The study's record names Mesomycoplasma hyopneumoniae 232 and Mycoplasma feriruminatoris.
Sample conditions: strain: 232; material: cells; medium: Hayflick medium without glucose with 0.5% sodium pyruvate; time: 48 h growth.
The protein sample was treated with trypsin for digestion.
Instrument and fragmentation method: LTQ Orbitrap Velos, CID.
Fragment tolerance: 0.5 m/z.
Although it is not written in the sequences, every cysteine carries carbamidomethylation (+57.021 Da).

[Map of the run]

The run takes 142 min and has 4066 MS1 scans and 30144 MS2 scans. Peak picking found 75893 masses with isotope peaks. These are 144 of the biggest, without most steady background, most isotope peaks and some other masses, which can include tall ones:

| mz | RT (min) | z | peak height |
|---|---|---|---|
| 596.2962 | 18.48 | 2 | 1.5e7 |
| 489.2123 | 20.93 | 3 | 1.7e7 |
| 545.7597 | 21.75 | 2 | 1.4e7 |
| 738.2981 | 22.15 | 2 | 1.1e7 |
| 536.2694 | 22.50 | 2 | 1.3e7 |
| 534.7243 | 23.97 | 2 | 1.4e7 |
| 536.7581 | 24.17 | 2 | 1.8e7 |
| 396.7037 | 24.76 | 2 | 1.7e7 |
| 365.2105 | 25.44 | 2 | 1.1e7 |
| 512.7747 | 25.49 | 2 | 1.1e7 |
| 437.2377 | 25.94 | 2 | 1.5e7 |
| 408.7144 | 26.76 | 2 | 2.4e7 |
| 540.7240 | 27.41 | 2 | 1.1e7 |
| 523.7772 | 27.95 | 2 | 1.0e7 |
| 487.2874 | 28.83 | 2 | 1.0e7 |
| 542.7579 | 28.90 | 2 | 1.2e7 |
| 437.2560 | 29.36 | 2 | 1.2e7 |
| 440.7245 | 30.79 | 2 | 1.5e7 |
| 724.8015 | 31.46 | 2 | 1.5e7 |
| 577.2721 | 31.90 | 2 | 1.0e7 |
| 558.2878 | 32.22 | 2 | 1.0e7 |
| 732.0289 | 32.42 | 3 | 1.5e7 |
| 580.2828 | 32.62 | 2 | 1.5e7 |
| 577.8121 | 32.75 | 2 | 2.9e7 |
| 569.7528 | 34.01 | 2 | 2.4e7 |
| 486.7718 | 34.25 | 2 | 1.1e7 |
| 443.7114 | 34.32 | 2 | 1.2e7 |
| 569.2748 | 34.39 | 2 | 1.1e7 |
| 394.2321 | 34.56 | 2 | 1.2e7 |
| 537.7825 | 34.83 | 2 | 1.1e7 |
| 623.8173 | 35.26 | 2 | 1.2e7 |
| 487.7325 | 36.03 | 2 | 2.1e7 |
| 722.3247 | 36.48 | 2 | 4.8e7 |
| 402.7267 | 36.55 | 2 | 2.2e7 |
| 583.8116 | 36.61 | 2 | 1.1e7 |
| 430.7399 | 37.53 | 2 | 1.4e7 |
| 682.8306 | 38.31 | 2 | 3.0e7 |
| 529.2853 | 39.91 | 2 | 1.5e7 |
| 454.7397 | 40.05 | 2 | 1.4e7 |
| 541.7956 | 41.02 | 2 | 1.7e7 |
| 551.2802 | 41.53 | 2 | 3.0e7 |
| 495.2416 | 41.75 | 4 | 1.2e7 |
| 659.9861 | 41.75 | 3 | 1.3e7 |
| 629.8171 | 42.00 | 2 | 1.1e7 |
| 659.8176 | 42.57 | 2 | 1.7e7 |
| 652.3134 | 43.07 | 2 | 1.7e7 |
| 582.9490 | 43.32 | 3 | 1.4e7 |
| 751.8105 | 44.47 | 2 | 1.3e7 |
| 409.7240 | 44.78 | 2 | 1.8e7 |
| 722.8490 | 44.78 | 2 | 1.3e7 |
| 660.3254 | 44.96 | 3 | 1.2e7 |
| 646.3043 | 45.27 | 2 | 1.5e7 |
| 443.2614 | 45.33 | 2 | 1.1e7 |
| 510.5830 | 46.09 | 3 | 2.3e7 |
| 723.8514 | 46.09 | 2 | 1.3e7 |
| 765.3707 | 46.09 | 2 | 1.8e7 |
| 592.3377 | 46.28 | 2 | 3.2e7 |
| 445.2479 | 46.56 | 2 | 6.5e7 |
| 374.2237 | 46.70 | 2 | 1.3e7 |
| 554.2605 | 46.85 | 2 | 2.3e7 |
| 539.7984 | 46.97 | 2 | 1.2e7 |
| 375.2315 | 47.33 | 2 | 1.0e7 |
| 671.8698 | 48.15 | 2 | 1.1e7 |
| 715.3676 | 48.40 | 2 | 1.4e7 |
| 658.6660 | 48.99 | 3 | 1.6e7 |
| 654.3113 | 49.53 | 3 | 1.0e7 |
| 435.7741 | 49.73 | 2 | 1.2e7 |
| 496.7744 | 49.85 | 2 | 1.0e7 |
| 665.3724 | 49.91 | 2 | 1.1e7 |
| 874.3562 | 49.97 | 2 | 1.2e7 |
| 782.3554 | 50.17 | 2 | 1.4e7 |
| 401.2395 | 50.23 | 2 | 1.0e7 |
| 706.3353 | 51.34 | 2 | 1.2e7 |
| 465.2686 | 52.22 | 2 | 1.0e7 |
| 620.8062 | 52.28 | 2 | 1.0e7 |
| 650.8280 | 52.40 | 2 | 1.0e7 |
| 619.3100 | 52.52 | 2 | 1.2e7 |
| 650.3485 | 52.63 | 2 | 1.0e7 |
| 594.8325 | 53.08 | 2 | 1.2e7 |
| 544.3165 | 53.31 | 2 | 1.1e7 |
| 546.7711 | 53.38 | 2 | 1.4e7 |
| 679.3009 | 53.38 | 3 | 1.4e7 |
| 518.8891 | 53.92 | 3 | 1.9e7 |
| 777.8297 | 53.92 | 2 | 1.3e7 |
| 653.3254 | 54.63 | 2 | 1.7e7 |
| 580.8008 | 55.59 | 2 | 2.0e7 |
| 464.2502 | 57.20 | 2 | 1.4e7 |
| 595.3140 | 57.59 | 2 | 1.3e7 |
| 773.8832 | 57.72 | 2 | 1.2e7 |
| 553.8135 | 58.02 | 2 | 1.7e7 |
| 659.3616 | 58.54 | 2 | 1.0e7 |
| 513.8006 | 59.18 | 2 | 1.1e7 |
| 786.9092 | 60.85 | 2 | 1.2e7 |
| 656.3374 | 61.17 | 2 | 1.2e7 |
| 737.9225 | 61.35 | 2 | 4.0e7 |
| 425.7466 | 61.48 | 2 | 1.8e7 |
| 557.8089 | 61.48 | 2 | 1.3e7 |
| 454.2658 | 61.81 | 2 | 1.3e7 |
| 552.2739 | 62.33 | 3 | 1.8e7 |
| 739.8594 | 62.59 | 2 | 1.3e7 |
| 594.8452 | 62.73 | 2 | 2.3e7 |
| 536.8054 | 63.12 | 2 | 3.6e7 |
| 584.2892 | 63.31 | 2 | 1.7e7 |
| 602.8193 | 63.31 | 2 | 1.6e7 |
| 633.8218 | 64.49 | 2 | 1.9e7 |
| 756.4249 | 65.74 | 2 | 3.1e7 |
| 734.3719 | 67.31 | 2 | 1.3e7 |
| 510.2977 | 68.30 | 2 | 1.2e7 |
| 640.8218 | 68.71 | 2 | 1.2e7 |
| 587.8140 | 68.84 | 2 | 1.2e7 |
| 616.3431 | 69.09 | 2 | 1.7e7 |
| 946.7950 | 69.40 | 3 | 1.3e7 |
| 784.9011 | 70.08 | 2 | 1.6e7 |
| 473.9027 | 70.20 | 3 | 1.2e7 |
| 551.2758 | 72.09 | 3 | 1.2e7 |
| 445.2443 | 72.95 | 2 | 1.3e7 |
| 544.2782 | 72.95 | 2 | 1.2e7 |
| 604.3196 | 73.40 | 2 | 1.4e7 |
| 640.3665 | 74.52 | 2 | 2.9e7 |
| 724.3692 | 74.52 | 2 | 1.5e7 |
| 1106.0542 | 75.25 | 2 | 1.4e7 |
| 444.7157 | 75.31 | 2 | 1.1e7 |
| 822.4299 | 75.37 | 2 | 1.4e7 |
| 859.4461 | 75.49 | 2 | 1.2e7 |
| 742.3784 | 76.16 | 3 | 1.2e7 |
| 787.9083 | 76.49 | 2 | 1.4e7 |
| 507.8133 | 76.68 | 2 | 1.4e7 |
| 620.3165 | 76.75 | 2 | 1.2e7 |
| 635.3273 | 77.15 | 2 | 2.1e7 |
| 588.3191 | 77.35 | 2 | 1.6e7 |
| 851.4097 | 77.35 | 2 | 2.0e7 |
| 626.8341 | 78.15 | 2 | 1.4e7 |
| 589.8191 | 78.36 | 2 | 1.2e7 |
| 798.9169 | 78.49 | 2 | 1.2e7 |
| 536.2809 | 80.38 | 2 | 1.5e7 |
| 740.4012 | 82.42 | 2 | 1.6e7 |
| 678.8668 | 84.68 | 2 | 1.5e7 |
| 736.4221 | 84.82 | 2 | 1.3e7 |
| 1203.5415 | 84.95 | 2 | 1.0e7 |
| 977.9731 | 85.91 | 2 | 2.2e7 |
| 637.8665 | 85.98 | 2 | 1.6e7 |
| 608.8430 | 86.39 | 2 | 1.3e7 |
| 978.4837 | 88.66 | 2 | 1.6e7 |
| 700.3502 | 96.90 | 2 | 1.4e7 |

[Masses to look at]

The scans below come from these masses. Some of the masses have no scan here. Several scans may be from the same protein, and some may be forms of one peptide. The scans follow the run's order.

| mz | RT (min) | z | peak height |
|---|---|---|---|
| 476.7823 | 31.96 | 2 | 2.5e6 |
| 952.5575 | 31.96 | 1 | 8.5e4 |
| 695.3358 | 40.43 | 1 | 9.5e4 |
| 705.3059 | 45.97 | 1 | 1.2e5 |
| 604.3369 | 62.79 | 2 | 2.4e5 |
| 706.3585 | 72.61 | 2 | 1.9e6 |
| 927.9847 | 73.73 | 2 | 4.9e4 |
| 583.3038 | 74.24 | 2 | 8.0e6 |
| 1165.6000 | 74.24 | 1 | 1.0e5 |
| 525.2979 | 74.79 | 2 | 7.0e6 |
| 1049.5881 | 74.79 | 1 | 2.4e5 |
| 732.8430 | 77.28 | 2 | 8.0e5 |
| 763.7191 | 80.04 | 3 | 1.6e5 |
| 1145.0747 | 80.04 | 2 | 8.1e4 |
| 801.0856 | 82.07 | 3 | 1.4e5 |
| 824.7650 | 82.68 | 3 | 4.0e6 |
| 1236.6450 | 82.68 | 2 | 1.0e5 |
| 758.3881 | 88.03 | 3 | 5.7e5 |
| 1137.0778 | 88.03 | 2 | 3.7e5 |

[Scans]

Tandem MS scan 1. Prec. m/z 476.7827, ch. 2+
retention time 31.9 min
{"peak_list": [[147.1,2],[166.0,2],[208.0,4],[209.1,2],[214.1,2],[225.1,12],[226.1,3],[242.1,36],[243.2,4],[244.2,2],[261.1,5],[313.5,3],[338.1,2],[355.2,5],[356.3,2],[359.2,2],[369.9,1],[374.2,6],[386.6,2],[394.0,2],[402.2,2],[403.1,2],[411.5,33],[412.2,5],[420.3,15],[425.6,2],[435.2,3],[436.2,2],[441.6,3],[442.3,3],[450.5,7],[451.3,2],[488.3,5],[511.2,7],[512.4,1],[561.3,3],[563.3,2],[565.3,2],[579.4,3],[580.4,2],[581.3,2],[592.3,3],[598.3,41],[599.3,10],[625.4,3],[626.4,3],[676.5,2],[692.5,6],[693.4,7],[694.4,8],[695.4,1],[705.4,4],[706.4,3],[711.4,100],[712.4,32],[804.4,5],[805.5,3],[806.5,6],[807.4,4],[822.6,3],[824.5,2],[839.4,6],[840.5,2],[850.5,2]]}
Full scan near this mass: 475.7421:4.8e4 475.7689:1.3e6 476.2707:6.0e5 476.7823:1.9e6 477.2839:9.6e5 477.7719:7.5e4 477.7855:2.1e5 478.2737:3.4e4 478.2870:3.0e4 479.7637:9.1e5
Explained peaks: 147.1 y1 +K | 261.1 y2 +N | 374.2 y3 +L | 511.2 y4 +H | 598.3 y5 +S | 711.4 y6 +I | 839.4 y7 +Q | 420.3 y7(2+) | 242.1 b2 +IQ | 355.2 b3 +I | 442.3 b4 +S | 579.4 b5 +H | 692.5 b6 +L | 806.5 b7 +N | 581.3 y5-NH3 | 693.4 y6-H2O | 694.4 y6-NH3 | 225.1 b2-NH3 | 338.1 b3-NH3 | 561.3 b5-H2O | 214.1 a2 | 356.3 b3 isotope | 512.4 y4 isotope | 599.3 y5 isotope | 695.4 y6-NH3 isotope | 712.4 y6 isotope | 840.5 y7 isotope
Candidate: IQISHLNK
How sure: 99%
Protein: Phosphotriesterase-related protein (mhp389, Q600R5, Mesomycoplasma hyopneumoniae)

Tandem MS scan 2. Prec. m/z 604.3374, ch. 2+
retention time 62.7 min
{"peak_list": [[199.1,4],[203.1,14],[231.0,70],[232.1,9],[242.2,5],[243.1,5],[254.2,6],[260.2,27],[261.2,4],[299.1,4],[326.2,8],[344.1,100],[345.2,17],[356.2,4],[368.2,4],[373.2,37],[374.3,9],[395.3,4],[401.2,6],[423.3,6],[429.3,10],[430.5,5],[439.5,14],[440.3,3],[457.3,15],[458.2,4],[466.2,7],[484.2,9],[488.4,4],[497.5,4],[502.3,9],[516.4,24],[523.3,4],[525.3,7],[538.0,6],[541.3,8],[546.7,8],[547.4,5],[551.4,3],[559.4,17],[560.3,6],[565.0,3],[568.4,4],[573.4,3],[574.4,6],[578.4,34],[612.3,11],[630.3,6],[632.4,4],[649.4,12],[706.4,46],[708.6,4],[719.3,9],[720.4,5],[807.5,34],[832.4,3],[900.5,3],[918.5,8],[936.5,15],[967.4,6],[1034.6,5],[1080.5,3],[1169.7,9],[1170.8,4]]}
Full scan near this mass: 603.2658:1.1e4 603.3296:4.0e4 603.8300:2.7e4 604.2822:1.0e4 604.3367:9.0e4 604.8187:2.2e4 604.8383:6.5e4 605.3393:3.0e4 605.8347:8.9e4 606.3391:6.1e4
Explained peaks: 368.2 y3 +LVH | 578.4 y5 +PI | 649.4 y6 +A | 706.4 y7 +G | 807.5 y8 +T | 936.5 y9 +E | 525.3 y10(2+) +I | 401.2 b4 | 502.3 b5 +T | 630.3 b7 +GA | 918.5 y9-H2O | 516.4 y10-H2O(2+) | 254.2 b3-H2O | 484.2 b5-H2O | 541.3 b6-H2O | 612.3 b7-H2O | 1034.6 b11-H2O | 373.2 a4
Candidate: ASIETGAPILVH
How sure: 99%
Protein: Phosphotriesterase-related protein (mhp389, Q600R5, Mesomycoplasma hyopneumoniae)

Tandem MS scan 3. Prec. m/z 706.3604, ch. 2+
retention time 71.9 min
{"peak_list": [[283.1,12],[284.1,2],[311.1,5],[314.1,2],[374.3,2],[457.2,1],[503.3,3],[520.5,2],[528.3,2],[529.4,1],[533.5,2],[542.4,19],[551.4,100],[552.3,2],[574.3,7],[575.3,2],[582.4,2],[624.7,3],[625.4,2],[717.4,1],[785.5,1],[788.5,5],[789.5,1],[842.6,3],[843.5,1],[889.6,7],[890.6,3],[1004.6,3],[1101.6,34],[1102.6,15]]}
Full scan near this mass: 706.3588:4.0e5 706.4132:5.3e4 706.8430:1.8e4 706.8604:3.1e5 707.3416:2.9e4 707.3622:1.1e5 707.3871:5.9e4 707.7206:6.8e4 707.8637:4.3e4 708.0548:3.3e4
Explained peaks: 374.3 y3 +NIK | 503.3 y4 +E | 574.3 y5 +A | 788.5 y7 +TL | 889.6 y8 +T | 1004.6 y9 +D | 1101.6 y10 +P | 551.4 y10(2+) | 624.7 y11(2+) +F | 311.1 b2 +YF | 542.4 y10-H2O(2+) | 283.1 a2 | 575.3 y5 isotope | 789.5 y7 isotope | 890.6 y8 isotope | 1102.6 y10 isotope
Candidate: YFPDTTLAENIK
How sure: 99%
Protein: Phosphotriesterase-related protein (mhp389, Q600R5, Mesomycoplasma hyopneumoniae)

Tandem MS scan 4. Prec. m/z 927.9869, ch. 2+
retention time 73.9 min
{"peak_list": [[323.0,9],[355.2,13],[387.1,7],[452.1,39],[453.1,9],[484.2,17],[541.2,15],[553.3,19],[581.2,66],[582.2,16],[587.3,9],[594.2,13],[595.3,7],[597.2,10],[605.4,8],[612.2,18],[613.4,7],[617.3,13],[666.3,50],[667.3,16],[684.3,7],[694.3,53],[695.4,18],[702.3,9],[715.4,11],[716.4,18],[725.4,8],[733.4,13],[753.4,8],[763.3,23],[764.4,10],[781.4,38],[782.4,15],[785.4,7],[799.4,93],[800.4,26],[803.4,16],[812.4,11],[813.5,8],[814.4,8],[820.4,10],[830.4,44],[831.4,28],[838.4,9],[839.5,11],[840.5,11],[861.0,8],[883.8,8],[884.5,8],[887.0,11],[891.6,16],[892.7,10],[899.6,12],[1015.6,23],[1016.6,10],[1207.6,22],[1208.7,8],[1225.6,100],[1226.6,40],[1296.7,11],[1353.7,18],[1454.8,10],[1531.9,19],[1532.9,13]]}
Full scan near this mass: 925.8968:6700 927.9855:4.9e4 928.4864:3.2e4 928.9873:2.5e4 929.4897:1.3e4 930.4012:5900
Against scan 2, this peptide measures about 647.30 Da heavier. Shifted by that mass: that scan's y3 to 1015.6 (y9 here), y5 to 1225.6 (y11 here), y6 to 1296.7 (y12 here), y7 to 1353.7 (y13 here), y8 to 1454.8 (y14 here).
Explained peaks: 666.3 y6 | 803.4 y7 +H | 1015.6 y9 +LV | 1225.6 y11 +PI | 1296.7 y12 +A | 1353.7 y13 +G | 1454.8 y14 +T | 1531.9 b15 | 785.4 y7-H2O | 484.2 b5-H2O | 541.2 b6-H2O | 612.2 b7-H2O | 667.3 y6 isotope | 1016.6 y9 isotope | 1226.6 y11 isotope | 1532.9 b15 isotope
Candidate: ASIETGAPILVHTQLGTM(ox)
How sure: 98%
Protein: Phosphotriesterase-related protein (mhp389, Q600R5, Mesomycoplasma hyopneumoniae)

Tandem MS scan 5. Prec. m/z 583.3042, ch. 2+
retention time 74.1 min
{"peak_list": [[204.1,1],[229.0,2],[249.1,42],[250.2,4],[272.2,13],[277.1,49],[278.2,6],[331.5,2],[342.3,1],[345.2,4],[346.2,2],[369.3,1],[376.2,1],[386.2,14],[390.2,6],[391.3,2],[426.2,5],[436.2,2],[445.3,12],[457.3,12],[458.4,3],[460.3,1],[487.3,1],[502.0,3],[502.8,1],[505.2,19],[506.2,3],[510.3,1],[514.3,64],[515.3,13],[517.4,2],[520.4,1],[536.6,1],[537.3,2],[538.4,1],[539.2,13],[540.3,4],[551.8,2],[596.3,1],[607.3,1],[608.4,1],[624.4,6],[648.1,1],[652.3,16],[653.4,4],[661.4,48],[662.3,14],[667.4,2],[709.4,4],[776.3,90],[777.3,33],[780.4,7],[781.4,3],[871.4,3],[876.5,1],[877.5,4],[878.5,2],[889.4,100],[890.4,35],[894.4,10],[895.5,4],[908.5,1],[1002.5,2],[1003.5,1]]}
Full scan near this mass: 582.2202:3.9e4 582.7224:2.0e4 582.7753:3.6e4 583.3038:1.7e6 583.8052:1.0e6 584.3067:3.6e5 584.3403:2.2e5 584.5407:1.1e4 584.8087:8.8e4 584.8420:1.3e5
Explained peaks: 272.2 y2 +PR | 386.2 y3 +N | 457.3 y4 +A | 514.3 y5 +G | 661.4 y6 +F | 776.3 y7 +D | 889.4 y8 +I | 445.3 y8(2+) | 1002.5 y9 +L | 277.1 b2 +YL | 390.2 b3 +I | 505.2 b4 +D | 652.3 b5 +F | 709.4 b6 +G | 780.4 b7 +A | 894.4 b8 +N | 871.4 y8-H2O | 436.2 y8-H2O(2+) | 877.5 b8-NH3 | 249.1 a2 | 624.4 a5 | 391.3 b3 isotope | 458.4 y4 isotope | 506.2 b4 isotope | 515.3 y5 isotope | 653.4 b5 isotope | 662.3 y6 isotope | 777.3 y7 isotope | 781.4 b7 isotope | 878.5 b8-NH3 isotope | 890.4 y8 isotope | 895.5 b8 isotope | 1003.5 y9 isotope
Candidate: YLIDFGANPR
How sure: 99%
Protein: Phosphotriesterase-related protein (mhp389, Q600R5, Mesomycoplasma hyopneumoniae)

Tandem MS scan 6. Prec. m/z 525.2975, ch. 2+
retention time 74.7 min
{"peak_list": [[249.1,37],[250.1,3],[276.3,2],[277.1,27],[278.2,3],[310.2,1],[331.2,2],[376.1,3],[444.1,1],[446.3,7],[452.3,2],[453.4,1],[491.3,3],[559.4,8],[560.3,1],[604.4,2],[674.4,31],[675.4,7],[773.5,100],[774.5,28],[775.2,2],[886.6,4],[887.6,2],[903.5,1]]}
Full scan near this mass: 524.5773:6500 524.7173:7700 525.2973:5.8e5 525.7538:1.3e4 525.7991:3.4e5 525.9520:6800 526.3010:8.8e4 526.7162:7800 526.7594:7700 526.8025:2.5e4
Explained peaks: 446.3 y4 | 559.4 y5 +L | 674.4 y6 +D | 773.5 y7 +V | 886.6 y8 +L | 277.1 b2 +YL | 376.1 b3 +V | 491.3 b4 +D | 604.4 b5 +L | 903.5 b8 +GLE | 249.1 a2 | 560.3 y5 isotope | 675.4 y6 isotope | 887.6 y8 isotope
Candidate: YLVDLGLEK
How sure: 99%
Protein: Phosphotriesterase-related protein (mhp389, Q600R5, Mesomycoplasma hyopneumoniae)

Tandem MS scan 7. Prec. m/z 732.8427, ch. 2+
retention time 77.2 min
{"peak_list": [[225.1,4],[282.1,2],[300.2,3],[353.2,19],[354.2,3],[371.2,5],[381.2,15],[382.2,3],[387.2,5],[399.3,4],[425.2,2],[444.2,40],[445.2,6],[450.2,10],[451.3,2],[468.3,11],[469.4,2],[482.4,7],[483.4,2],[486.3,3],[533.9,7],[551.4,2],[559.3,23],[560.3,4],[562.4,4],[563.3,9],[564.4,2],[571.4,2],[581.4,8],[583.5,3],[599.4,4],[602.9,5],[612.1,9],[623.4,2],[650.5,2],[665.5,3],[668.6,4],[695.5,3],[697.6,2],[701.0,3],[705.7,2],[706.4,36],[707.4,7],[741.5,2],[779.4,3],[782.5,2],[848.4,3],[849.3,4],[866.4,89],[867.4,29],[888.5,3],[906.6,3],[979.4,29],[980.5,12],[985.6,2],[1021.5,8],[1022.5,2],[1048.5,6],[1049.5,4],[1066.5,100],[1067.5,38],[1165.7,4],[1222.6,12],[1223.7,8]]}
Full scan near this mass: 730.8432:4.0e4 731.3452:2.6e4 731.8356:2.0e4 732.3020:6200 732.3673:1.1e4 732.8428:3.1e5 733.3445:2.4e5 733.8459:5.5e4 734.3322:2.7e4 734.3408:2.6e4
Explained peaks: 387.2 y3 +PDR | 444.2 y4 +G | 559.3 y5 +D | 706.4 y6 +F | 866.4 y7 +C | 979.4 y8 +L | 1066.5 y9 +S | 533.9 y9(2+) | 1165.7 y10 +V | 583.5 y10(2+) | 1222.6 y11 +G | 612.1 y11(2+) | 300.2 b3 +ELG | 399.3 b4 +V | 486.3 b5 +S | 599.4 b6 +L | 906.6 b8 +CF | 1021.5 b9 +D | 848.4 y7-H2O | 849.3 y7-NH3 | 1048.5 y9-H2O | 225.1 b2-H2O | 282.1 b3-H2O | 381.2 b4-H2O | 468.3 b5-H2O | 581.4 b6-H2O | 741.5 b7-H2O | 888.5 b8-H2O | 371.2 a4 | 382.2 b4-H2O isotope | 445.2 y4 isotope | 469.4 b5-H2O isotope | 560.3 y5 isotope | 707.4 y6 isotope | 867.4 y7 isotope | 980.5 y8 isotope | 1022.5 b9 isotope | 1067.5 y9 isotope | 1223.7 y11 isotope
Candidate: ELGVSLCFDGPDR
How sure: 99%
Protein: Phosphotriesterase-related protein (mhp389, Q600R5, Mesomycoplasma hyopneumoniae)

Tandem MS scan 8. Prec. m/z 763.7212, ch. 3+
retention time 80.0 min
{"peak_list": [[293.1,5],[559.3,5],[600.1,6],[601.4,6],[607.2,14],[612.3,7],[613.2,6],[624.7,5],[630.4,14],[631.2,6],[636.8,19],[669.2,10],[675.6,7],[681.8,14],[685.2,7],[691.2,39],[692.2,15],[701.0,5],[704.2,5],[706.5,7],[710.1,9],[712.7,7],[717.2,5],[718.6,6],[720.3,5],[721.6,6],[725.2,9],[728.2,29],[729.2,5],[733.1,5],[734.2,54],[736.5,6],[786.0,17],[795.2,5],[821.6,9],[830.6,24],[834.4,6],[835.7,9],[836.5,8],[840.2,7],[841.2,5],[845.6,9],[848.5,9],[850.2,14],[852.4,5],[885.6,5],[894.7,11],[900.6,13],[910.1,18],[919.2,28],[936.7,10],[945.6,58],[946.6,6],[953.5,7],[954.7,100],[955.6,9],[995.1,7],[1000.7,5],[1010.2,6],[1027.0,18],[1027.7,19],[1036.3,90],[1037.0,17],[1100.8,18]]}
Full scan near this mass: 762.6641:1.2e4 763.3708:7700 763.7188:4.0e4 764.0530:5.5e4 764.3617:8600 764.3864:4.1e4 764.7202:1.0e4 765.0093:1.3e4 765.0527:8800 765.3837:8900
Explained peaks: 600.1 y5 | 669.2 y12(2+) | 725.2 y13(2+) +L | 830.6 y15(2+) +PI | 894.7 y17(2+) +GA | 559.3 b6 | 630.4 b7 +A | 953.5 b10 +PIL | 710.1 b14(2+) | 845.6 b17(2+) +LGT | 919.2 b18(2+) +M(ox) | 954.7 b19(2+) +A | 1036.3 b20(2+) +Y | 821.6 y15-H2O(2+) | 612.3 b7-H2O | 786.0 b16-H2O(2+) | 910.1 b18-H2O(2+) | 1027.0 b20-H2O(2+) | 1100.8 b21(2+) or y21-H2O(2+)
Candidate: ASIETGAPILVHTQLGTM(ox)AYEA
How sure: 98%
Protein: Phosphotriesterase-related protein (mhp389, Q600R5, Mesomycoplasma hyopneumoniae)

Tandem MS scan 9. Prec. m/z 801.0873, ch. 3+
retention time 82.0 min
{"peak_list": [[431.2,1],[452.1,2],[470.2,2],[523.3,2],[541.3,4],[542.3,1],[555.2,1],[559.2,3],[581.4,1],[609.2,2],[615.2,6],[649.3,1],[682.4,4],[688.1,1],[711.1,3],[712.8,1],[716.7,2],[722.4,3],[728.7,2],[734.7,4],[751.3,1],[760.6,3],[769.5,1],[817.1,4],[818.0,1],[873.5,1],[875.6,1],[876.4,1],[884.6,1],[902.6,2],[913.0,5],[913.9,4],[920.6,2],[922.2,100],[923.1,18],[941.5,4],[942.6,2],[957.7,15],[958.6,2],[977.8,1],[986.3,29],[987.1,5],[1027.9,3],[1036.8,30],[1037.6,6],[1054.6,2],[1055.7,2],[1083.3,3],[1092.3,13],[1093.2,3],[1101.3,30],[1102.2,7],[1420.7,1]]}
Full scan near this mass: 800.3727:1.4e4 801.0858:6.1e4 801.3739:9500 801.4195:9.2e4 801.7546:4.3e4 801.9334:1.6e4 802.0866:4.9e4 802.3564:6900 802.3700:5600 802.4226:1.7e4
Explained peaks: 941.5 y9 | 1420.7 y13 | 711.1 y13(2+) | 760.6 y14(2+) +V | 817.1 y15(2+) +L | 922.2 y17(2+) +PI | 615.2 y17(3+) | 957.7 y18(2+) +A | 986.3 y19(2+) +G | 1036.8 y20(2+) +T | 1101.3 y21(2+) +E | 734.7 y21(3+) | 559.2 b6 | 913.0 y17-H2O(2+) | 541.3 b6-H2O | 1092.3 y21-H2O(2+) or b21(2+) | 542.3 b6-H2O isotope | 942.6 y9 isotope
Candidate: SIETGAPILVHTQLGTMAYEAAK
How sure: 99%
Protein: Phosphotriesterase-related protein (mhp389, Q600R5, Mesomycoplasma hyopneumoniae)

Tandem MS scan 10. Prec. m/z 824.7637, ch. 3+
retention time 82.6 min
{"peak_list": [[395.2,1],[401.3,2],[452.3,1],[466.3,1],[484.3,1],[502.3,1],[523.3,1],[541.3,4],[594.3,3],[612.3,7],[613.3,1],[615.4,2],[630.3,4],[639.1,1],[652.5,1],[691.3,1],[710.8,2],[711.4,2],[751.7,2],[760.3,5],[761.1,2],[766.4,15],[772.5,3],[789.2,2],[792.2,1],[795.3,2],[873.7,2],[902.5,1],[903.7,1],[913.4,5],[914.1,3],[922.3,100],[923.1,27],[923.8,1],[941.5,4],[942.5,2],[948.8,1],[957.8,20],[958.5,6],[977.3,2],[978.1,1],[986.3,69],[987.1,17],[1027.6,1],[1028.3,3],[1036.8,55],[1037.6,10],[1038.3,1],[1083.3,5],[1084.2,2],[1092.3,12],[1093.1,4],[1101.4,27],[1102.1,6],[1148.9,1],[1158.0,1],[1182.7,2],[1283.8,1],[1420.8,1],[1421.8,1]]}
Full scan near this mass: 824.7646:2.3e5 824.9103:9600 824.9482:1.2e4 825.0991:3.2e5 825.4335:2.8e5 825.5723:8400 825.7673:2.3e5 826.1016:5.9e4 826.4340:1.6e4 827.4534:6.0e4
Against scan 9, this peptide measures about 71.03 Da heavier. Recurring here: scan 9's y9, y13(2+), y14(2+), y17(2+), y18(2+), y19(2+), y20(2+) and y21(2+). Shifted by that mass: that scan's b6 to 630.3 (b7 here).
Explained peaks: 941.5 y9 | 710.8 y13(2+) | 760.3 y14(2+) +V | 922.3 y17(2+) +PIL | 957.8 y18(2+) +A | 986.3 y19(2+) +G | 1036.8 y20(2+) +T | 1101.4 y21(2+) +E | 630.3 b7 | 541.3 b6-H2O | 612.3 b7-H2O | 766.4 b15(2+) or y7-NH3 | 1092.3 y21-H2O(2+) or b21(2+) | 613.3 b7-H2O isotope | 942.5 y9 isotope
Candidate: ASIETGAPILVHTQLGTMAYEAAK
How sure: 99%
Protein: Phosphotriesterase-related protein (mhp389, Q600R5, Mesomycoplasma hyopneumoniae)

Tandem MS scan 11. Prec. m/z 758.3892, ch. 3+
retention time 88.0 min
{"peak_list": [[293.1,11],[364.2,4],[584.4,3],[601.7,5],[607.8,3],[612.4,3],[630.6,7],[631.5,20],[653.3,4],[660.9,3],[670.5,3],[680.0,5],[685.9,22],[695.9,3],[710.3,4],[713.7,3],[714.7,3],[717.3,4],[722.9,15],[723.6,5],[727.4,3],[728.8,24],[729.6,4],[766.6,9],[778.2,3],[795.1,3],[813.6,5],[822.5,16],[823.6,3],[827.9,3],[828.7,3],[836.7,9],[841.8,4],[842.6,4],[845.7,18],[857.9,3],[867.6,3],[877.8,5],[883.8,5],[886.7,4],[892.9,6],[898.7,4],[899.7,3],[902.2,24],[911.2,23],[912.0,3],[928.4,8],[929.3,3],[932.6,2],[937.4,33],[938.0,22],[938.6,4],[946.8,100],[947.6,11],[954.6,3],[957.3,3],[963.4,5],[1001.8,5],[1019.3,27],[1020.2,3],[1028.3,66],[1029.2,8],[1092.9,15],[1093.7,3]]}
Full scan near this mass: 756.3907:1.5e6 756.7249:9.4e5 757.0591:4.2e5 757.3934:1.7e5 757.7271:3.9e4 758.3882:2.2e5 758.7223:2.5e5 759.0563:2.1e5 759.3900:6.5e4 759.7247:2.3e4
Compared with scan 8, the neutral mass is about 16.00 Da lighter. The peaks in common include scan 8's b17(2+). Moved by the same mass, divided by the ion's charge: that scan's b18(2+) to 911.2, b19(2+) to 946.8, b20(2+) to 1028.3, y12(2+) to 660.9, y15(2+) to 822.5.
Explained peaks: 660.9 y12(2+) | 822.5 y15(2+) +PIL | 886.7 y17(2+) +GA | 937.4 y18(2+) +T | 727.4 b8 | 766.6 b15(2+) | 795.1 b16(2+) +G | 845.7 b17(2+) +T | 911.2 b18(2+) +M | 946.8 b19(2+) +A | 1028.3 b20(2+) +Y | 836.7 b17-H2O(2+) | 902.2 b18-H2O(2+) | 1019.3 b20-H2O(2+) | 928.4 y18-NH3(2+) or y18-H2O(2+) | 1092.9 b21(2+) or y21-H2O(2+)
Candidate: ASIETGAPILVHTQLGTMAYEA
How sure: 99%
Protein: Phosphotriesterase-related protein (mhp389, Q600R5, Mesomycoplasma hyopneumoniae)

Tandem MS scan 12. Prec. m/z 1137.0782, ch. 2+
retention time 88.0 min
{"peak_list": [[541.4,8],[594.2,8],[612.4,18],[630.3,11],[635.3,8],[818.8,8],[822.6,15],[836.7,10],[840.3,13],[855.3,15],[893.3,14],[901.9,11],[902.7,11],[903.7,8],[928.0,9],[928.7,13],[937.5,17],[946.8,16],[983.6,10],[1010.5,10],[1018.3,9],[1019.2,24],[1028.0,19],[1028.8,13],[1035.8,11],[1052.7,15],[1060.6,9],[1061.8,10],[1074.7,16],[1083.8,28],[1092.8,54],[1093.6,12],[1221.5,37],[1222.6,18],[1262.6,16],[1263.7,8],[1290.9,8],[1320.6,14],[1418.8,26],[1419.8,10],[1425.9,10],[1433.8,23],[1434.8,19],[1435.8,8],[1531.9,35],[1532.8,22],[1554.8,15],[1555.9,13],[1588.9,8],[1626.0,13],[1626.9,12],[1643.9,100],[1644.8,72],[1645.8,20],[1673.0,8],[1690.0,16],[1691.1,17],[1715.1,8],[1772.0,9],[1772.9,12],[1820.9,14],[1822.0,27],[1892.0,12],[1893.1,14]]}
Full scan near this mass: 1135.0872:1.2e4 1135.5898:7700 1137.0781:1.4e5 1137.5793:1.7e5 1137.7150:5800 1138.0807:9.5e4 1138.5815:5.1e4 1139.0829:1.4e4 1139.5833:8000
Compared with scan 2, the neutral mass is about 1065.48 Da heavier. Recurring here: that scan's b7. Moved by the same mass: scan 2's y3 to 1433.8 (y13 here), y5 to 1643.9 (y15 here), y7 to 1772.0 (y17 here).
Explained peaks: 855.3 y8 | 1221.5 y11 +HTQ | 1320.6 y12 +V | 1433.8 y13 +L | 1643.9 y15 +PI | 1772.0 y17 +GA | 630.3 b7 | 1052.7 b11 | 1290.9 b13 +HT | 1418.8 b14 +Q | 1531.9 b15 +L | 1588.9 b16 +G | 1690.0 b17 +T | 1820.9 b18 +M | 1892.0 b19 +A | 1028.0 b20(2+) +Y | 541.4 b6-H2O | 612.4 b7-H2O | 1673.0 b17-NH3 | 822.6 y15(2+) or b9-H2O | 1092.8 b21(2+) or y21-H2O(2+) | 1222.6 y11 isotope | 1419.8 b14 isotope | 1434.8 y13 isotope | 1532.8 b15 isotope | 1644.8 y15 isotope | 1691.1 b17 isotope | 1772.9 y17 isotope | 1893.1 b19 isotope
Candidate: ASIETGAPILVHTQLGTMAYEA
How sure: 99%
Protein: Phosphotriesterase-related protein (mhp389, Q600R5, Mesomycoplasma hyopneumoniae)

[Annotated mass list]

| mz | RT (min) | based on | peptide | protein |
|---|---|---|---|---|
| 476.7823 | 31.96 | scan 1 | IQISHLNK | mhp389 |
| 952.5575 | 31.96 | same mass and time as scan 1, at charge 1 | IQISHLNK | mhp389 |
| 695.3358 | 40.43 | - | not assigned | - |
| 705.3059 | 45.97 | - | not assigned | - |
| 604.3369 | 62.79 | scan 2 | ASIETGAPILVH | mhp389 |
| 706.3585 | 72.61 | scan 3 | YFPDTTLAENIK | mhp389 |
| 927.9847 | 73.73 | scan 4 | ASIETGAPILVHTQLGTM(ox) | mhp389 |
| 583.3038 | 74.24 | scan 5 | YLIDFGANPR | mhp389 |
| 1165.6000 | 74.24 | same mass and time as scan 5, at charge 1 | YLIDFGANPR | mhp389 |
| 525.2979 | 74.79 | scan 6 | YLVDLGLEK | mhp389 |
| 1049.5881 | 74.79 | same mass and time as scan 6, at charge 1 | YLVDLGLEK | mhp389 |
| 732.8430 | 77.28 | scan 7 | ELGVSLCFDGPDR | mhp389 |
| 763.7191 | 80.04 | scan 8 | ASIETGAPILVHTQLGTM(ox)AYEA | mhp389 |
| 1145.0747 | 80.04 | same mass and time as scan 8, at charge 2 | ASIETGAPILVHTQLGTM(ox)AYEA | mhp389 |
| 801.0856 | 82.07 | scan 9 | SIETGAPILVHTQLGTMAYEAAK | mhp389 |
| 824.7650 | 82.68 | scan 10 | ASIETGAPILVHTQLGTMAYEAAK | mhp389 |
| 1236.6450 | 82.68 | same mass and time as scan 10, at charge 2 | ASIETGAPILVHTQLGTMAYEAAK | mhp389 |
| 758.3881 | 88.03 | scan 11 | ASIETGAPILVHTQLGTMAYEA | mhp389 |
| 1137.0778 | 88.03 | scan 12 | ASIETGAPILVHTQLGTMAYEA | mhp389 |

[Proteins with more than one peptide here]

- Scans 1, 2, 3, 4, 5, 6, 7, 8, 9, 10, 11 and 12: 10 peptides of Phosphotriesterase-related protein (mhp389, Q600R5, Mesomycoplasma hyopneumoniae). These scans cover residues 173-206, 208-215, 228-240 and 243-263 of its 350 residues.